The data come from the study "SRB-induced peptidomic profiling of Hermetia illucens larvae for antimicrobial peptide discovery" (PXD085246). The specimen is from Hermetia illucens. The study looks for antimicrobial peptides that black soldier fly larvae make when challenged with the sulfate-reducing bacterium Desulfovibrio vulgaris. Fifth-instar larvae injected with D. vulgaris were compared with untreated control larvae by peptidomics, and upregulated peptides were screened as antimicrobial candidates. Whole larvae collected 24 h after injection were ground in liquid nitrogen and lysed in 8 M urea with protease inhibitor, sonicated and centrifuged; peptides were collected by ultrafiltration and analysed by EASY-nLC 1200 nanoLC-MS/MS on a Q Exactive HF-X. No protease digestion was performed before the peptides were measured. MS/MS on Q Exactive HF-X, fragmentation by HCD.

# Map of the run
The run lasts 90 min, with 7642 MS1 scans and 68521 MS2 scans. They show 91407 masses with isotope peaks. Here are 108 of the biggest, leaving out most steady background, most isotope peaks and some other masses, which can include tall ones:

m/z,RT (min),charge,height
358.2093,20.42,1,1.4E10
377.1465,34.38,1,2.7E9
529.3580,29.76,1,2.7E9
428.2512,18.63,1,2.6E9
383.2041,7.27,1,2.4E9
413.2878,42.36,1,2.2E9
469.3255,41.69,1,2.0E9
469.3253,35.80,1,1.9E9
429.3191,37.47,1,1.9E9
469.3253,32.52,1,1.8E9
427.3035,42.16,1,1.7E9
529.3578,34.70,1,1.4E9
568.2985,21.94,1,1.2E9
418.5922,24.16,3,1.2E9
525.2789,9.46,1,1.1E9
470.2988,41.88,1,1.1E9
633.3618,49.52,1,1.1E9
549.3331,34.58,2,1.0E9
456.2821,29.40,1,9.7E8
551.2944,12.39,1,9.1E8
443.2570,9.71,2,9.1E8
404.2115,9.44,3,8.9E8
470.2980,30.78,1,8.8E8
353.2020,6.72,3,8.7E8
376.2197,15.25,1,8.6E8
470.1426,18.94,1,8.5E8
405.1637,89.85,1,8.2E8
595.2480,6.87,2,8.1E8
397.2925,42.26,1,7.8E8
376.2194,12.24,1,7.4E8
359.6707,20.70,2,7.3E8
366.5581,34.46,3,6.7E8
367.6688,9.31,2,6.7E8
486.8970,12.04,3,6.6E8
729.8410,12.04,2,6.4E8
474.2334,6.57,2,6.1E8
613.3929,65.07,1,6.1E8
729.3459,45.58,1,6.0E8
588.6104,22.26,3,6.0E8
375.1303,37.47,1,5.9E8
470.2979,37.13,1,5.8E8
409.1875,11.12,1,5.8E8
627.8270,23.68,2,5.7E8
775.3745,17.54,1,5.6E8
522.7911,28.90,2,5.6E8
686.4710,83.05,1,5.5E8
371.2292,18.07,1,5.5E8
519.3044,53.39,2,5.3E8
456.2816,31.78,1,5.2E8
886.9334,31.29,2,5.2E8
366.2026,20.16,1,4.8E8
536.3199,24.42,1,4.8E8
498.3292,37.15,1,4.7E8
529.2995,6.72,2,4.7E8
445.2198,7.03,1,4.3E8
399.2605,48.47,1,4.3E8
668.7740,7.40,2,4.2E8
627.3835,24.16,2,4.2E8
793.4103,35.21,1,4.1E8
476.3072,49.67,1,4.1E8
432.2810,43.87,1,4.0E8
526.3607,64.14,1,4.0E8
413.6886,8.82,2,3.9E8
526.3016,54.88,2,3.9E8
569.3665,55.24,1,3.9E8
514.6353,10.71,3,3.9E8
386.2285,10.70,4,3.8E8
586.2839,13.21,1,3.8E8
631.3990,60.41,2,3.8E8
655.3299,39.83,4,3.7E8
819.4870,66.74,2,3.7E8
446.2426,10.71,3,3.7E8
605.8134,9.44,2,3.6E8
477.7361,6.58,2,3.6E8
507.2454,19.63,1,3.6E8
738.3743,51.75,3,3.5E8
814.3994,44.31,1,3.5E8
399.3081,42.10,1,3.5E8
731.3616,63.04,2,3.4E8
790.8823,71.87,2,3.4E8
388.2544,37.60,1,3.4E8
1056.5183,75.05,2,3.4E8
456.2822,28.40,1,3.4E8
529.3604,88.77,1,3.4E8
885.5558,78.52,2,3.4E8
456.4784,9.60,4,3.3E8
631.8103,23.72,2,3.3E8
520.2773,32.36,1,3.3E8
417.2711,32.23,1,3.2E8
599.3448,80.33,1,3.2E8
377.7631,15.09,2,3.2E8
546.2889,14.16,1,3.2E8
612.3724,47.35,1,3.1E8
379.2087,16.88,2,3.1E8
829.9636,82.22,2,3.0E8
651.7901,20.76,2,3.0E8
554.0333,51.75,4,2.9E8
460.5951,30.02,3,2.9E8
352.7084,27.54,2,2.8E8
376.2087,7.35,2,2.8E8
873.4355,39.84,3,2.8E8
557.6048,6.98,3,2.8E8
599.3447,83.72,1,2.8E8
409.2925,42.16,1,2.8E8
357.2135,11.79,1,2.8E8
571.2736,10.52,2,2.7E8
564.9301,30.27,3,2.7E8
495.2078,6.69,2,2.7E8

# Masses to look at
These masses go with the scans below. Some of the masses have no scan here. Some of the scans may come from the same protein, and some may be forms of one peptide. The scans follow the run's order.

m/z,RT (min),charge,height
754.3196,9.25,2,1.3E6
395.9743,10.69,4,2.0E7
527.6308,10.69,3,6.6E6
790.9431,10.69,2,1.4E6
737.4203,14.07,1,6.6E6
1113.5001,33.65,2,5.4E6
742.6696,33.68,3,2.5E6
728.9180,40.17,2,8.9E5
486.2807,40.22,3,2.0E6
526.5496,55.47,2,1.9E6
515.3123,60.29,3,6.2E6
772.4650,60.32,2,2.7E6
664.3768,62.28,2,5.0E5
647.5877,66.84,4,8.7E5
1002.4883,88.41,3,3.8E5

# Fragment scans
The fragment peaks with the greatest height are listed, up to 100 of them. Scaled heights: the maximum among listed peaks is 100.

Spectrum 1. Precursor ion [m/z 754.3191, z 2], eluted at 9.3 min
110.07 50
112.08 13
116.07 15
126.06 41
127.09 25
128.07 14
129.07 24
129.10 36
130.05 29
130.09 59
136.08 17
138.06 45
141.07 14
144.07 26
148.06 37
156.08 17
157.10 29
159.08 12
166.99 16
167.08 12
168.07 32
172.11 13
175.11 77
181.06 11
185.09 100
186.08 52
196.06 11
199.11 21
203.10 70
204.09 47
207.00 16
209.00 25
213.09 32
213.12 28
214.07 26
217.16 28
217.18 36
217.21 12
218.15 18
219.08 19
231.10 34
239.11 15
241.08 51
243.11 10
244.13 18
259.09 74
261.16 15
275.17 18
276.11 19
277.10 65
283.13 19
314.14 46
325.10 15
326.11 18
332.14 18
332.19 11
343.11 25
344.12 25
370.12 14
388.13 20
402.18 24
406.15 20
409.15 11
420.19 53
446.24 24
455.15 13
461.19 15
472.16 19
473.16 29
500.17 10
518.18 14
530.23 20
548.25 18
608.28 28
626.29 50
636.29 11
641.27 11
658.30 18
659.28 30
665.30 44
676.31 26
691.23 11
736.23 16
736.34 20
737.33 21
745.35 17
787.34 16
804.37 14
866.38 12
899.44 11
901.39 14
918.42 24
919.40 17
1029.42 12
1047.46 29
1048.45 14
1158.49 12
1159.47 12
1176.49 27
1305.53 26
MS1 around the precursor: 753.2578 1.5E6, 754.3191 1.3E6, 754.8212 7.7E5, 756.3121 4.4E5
Rank 1: TTEEENQQQHTY (confidence 99%)
Source protein: Uncharacterized protein (HERILL_LOCUS5634, A0A7R8ULD2)
Peaks accounted for:
y2	283.13
y3	420.19
y4	548.25
y5	676.31
y6	804.37
y7	918.42
y8	1047.46
y9	1176.49
y10	1305.53
b2	203.10
b3	332.14
b4	461.19
y3-H2O	402.18
y4-H2O	530.23
y5-H2O	658.30
y5-NH3	659.28
y6-NH3	787.34
y7-NH3	901.39
y8-H2O	1029.42
y9-H2O	1158.49
y9-NH3	1159.47
b2-H2O	185.09
b3-H2O	314.14
a2	175.11
EEE-H2O internal	370.12
EEE internal	388.13
immonium H	110.07
immonium Y	136.08

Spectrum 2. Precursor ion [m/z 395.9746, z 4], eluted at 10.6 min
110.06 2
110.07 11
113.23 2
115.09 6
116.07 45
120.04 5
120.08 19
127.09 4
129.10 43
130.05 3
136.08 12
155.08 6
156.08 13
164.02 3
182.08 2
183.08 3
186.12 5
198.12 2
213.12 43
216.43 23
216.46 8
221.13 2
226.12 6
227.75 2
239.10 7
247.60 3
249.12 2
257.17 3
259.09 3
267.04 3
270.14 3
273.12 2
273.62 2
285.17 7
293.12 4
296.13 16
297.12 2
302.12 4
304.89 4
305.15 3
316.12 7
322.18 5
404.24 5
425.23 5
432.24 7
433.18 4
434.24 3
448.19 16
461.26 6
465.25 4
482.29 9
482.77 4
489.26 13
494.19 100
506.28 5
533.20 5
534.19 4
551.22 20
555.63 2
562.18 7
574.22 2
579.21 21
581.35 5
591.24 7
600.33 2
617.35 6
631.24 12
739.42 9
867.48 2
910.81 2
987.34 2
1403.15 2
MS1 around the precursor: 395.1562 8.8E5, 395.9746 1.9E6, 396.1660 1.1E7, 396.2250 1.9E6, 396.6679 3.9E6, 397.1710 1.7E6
Rank 1: RGAFGKPQGTVARVH (confidence 99%)
Source protein: Large ribosomal subunit protein uL16 (HERILL_LOCUS14218, A0A7R8Z1D9)
Peaks accounted for:
y1	156.08
y4	482.29
y5	581.35
y7	739.42
y8	867.48
y8++	434.24
y9++	482.77
y9+++	322.18
b3	285.17
b4	432.24
b5	489.26
b6	617.35
y4-NH3	465.25
y8-H2O++	425.23
b6-NH3	600.33
a3	257.17
a4	404.24
a5	461.26
immonium H	110.07
immonium F	120.08

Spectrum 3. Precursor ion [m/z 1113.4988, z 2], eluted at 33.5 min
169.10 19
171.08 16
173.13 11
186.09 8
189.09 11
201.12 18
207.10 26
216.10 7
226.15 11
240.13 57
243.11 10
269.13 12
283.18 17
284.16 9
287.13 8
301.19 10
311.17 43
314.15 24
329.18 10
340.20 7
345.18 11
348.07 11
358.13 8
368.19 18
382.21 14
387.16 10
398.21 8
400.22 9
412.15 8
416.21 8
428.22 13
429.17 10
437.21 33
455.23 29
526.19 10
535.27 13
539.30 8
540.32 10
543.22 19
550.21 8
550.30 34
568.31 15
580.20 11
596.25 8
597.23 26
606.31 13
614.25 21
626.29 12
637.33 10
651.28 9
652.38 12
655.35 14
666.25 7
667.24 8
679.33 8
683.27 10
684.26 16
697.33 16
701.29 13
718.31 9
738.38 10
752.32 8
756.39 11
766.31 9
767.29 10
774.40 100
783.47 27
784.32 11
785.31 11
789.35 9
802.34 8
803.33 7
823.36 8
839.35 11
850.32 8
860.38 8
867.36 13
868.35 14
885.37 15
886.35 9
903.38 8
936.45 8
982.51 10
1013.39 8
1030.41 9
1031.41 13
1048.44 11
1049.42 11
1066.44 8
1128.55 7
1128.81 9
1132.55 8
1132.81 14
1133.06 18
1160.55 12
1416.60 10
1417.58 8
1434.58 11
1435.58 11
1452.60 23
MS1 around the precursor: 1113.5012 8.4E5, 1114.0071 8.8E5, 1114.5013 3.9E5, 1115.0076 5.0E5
Rank 1: NAQNDASTTYGSGGQPAAAGSIST (confidence 98%)
Source protein: Uncharacterized protein (HERILL_LOCUS5634, A0A7R8ULD2)
Peaks accounted for:
y2	207.10
y6	535.27
y7	606.31
y9	774.40
y14	1160.55
b2	186.09
b3	314.15
b5	543.22
b6	614.25
b7	701.29
b8	802.34
b9	903.38
b10	1066.44
b15	1452.60
y2-H2O	189.09
y9-H2O	756.39
b5-NH3	526.19
b6-H2O	596.25
b6-NH3	597.23
b7-H2O	683.27
b7-NH3	684.26
b8-H2O	784.32
b8-NH3	785.31
b9-H2O	885.37
b9-NH3	886.35
b10-H2O	1048.44
b10-NH3	1049.42
b15-H2O	1434.58
b15-NH3	1435.58
AGS internal	216.10
PAA internal	240.13
GGQ internal	243.11
AAGS internal	287.13
PAAA internal	311.17
AGSI internal	329.18
GSIS internal	345.18
QND internal	358.13
QPAA internal	368.19
PAAAGS internal	455.23

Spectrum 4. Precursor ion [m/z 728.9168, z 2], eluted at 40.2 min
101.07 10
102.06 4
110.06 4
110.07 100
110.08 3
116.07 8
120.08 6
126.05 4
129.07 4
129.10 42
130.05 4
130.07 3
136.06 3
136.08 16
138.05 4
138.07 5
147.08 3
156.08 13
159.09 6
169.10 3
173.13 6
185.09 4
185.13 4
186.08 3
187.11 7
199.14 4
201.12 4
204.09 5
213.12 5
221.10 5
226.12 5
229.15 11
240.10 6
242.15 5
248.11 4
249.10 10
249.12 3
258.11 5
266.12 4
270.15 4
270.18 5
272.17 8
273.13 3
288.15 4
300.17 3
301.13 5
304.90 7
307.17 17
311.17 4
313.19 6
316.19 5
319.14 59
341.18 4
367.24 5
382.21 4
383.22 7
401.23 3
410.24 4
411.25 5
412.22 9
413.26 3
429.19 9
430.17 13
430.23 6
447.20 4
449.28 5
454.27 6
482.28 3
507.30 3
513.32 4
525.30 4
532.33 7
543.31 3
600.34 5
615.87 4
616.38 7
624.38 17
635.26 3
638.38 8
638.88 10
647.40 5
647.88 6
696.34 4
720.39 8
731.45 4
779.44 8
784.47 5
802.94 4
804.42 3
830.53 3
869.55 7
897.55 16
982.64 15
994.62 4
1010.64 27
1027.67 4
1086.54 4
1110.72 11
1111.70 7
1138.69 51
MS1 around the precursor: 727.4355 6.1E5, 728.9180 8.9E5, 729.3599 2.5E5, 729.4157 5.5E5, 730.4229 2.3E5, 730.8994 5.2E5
Rank 1: [+42.0106]-AKTTRIALIQHY (confidence 95%)
Source protein: omega-amidase (HERILL_LOCUS7959, A0A7R8YWS1)
Peaks accounted for:
y2	319.14
y3	447.20
y8++	507.30
b2	242.15
b5	600.34
b7	784.47
b8	897.55
b8++	449.28
b9	1010.64
b10	1138.69
b11++	638.38
y2-H2O	301.13
y3-H2O	429.19
y3-NH3	430.17
a9	982.64
precursor-NH3++	720.39
immonium Q	101.07
immonium H	110.07
immonium Y	136.08
b11++ isotope	638.88

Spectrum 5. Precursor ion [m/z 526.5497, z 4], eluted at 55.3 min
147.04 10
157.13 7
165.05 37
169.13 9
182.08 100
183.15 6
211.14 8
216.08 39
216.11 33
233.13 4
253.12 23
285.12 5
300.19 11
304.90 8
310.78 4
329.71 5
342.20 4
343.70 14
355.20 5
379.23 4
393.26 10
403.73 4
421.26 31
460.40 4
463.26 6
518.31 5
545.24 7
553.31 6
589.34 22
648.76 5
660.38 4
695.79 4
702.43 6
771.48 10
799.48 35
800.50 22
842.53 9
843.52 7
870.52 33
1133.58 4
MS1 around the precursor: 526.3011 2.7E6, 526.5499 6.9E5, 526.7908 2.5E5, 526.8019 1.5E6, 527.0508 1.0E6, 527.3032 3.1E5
Rank 1: no peptide assigned

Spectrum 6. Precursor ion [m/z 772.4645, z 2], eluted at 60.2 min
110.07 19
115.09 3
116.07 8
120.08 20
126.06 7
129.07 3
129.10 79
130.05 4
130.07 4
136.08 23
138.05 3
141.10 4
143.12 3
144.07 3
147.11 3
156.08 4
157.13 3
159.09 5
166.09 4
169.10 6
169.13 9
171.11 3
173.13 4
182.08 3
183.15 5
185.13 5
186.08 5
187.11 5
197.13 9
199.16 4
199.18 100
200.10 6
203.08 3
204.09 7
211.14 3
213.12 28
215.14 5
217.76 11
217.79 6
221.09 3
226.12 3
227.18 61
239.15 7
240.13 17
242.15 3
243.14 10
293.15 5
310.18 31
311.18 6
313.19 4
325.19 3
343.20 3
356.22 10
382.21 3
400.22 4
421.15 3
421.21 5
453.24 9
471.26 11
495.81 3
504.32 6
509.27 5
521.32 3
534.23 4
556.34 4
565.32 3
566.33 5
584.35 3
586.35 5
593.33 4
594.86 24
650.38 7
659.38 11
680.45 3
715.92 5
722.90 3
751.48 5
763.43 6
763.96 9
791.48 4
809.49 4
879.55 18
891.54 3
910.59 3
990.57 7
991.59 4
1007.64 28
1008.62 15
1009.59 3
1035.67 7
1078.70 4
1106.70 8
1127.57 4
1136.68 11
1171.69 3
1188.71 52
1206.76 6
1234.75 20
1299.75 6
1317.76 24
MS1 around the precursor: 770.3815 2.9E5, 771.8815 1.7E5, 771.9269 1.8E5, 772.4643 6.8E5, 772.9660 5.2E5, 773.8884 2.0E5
Rank 1: IIEPSLRILAQKY (confidence 99%)
Source protein: Ubiquitin-ribosomal protein eL40 fusion protein (HERILL_LOCUS2464, A0A7R8UEI7)
Peaks accounted for:
y1	182.08
y2	310.18
y4	509.27
y7	891.54
y10	1188.71
y10++	594.86
y11	1317.76
y11++	659.38
y12++	715.92
b2	227.18
b3	356.22
b7	809.49
b9	1035.67
b10	1106.70
b11	1234.75
y2-NH3	293.15
y3-NH3	421.21
y10-NH3	1171.69
y10-NH3++	586.35
y11-H2O	1299.75
y11-H2O++	650.38
b7-H2O	791.48
a2	199.18
a10	1078.70
a11	1206.76
precursor-NH3++	763.96
LA-CO internal	157.13
LA internal	185.13
AQ internal	200.10
IE-CO internal	215.14
IE internal	243.14
LAQ internal	313.19
PSLRIL internal	680.45
immonium Y	136.08

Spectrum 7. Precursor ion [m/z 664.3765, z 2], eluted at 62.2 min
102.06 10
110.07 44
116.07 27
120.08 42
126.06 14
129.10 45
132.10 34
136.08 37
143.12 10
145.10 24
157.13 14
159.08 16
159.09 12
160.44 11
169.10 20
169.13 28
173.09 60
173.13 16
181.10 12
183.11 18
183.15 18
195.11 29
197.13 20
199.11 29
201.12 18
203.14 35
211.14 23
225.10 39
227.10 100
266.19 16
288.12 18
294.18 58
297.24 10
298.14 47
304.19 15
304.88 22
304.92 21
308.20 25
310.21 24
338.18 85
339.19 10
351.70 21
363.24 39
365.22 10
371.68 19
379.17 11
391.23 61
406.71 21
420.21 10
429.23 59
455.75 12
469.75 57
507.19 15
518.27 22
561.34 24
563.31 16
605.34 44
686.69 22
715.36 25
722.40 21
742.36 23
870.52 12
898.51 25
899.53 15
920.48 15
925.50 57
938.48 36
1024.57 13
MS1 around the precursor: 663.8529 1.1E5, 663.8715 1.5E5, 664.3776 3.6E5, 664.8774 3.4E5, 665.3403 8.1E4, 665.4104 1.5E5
Rank 1: TGELKDAPLVTAL (confidence 98%)
Source protein: Uncharacterized protein (HERILL_LOCUS5634, A0A7R8ULD2)
Peaks accounted for:
y1	132.10
y2	203.14
y3	304.19
b2	159.08
b3	288.12
b7	715.36
b8++	406.71
b9	925.50
b10	1024.57
b11++	563.31
y12-NH3++	605.34
immonium E	102.06

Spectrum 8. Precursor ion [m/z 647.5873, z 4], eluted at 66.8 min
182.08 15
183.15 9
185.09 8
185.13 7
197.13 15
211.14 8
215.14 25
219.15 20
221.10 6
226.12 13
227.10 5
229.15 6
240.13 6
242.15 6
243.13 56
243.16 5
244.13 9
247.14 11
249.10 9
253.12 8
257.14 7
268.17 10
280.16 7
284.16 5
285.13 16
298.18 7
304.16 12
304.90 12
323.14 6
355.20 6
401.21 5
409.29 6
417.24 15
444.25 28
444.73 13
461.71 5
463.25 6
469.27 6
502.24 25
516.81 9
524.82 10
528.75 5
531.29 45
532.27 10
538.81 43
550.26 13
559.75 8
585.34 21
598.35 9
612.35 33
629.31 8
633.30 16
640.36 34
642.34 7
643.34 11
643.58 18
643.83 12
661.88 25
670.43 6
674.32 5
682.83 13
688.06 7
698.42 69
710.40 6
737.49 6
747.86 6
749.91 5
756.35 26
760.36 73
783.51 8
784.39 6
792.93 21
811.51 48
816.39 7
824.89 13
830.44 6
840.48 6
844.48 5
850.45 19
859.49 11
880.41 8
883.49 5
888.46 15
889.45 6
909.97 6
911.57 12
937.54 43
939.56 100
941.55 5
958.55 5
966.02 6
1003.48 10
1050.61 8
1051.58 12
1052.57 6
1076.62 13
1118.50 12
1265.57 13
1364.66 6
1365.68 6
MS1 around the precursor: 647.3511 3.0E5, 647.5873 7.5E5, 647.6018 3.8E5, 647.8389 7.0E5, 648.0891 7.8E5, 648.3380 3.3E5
Rank 1: [+42.0106]-TTRIALIQHFVFDDKNDNLER (confidence 99%)
Source protein: a variant or close relative of omega-amidase (HERILL_LOCUS7959, A0A7R8YWS1)
Peaks accounted for:
y2	304.16
y3	417.24
y4	531.29
y6	760.36
y7	888.46
y7++	444.73
y8	1003.48
y8++	502.24
y9	1118.50
y9++	559.75
y10	1265.57
y10++	633.30
y11	1364.66
y11++	682.83
y12++	756.35
y13++	824.89
y13+++	550.26
b3	401.21
b5	585.34
b6	698.42
b7	811.51
b8	939.56
b9	1076.62
b9++	538.81
b10++	612.35
b11++	661.88
b13++	792.93
b14++	850.45
y4-H2O++	257.14
y11-NH3++	674.32
y12-NH3++	747.86
y13-NH3++	816.39
y14-NH3++	880.41
b2-H2O	227.10
a6	670.43
a7	783.51
a8	911.57
precursor-NH3++++	643.34
IA internal	185.13
LE-CO internal	215.14
FV-CO internal	219.15
IQ internal	242.15
LE internal	243.13
FV internal	247.14
HF internal	285.13

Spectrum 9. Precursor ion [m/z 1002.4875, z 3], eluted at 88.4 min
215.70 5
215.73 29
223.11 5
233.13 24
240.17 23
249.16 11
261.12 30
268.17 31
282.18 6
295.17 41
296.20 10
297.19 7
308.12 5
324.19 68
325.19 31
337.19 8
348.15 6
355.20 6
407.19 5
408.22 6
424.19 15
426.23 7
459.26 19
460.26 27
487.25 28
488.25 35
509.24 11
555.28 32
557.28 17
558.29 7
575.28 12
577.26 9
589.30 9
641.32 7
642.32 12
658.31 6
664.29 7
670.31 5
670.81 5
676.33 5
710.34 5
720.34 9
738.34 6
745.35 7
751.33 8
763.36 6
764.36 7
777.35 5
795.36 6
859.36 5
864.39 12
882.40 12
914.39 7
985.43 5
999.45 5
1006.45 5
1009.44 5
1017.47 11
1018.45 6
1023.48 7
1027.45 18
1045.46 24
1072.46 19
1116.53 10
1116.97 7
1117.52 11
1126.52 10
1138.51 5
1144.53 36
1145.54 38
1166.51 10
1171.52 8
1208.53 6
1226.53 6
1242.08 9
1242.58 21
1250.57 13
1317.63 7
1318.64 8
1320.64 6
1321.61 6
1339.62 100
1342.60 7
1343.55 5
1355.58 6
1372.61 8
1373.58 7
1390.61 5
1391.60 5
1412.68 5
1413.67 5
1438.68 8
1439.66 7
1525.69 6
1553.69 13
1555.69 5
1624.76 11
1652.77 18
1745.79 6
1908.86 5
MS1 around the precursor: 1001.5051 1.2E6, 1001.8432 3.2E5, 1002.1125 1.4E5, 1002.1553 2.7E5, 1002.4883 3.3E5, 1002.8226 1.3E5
Rank 1: unidentified

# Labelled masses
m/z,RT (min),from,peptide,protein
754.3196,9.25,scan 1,TTEEENQQQHTY,Uncharacterized protein (A0A7R8ULD2)
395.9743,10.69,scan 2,RGAFGKPQGTVARVH,Large ribosomal subunit protein uL16 (A0A7R8Z1D9)
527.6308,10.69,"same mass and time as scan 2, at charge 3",RGAFGKPQGTVARVH,Large ribosomal subunit protein uL16 (A0A7R8Z1D9)
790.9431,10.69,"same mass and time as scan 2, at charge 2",RGAFGKPQGTVARVH,Large ribosomal subunit protein uL16 (A0A7R8Z1D9)
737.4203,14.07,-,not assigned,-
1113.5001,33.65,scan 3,NAQNDASTTYGSGGQPAAAGSIST,Uncharacterized protein (A0A7R8ULD2)
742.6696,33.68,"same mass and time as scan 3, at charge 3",NAQNDASTTYGSGGQPAAAGSIST,Uncharacterized protein (A0A7R8ULD2)
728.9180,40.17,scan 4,[+42.0106]-AKTTRIALIQHY,omega-amidase (A0A7R8YWS1)
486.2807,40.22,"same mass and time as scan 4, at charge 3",[+42.0106]-AKTTRIALIQHY,omega-amidase (A0A7R8YWS1)
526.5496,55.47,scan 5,not assigned,-
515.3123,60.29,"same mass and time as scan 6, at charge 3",IIEPSLRILAQKY,Ubiquitin-ribosomal protein eL40 fusion protein (A0A7R8UEI7)
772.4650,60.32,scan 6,IIEPSLRILAQKY,Ubiquitin-ribosomal protein eL40 fusion protein (A0A7R8UEI7)
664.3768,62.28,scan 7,TGELKDAPLVTAL,Uncharacterized protein (A0A7R8ULD2)
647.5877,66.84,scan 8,[+42.0106]-TTRIALIQHFVFDDKNDNLER,a variant or close relative of omega-amidase (A0A7R8YWS1)
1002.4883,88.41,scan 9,not assigned,-

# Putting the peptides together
- Scans 1, 3 and 7: 3 peptides of Uncharacterized protein (HERILL_LOCUS5634, A0A7R8ULD2). These scans cover residues 18-66 of its 66 residues.
- Scans 4 and 8: 2 peptides of omega-amidase (HERILL_LOCUS7959, A0A7R8YWS1) or of its close relatives.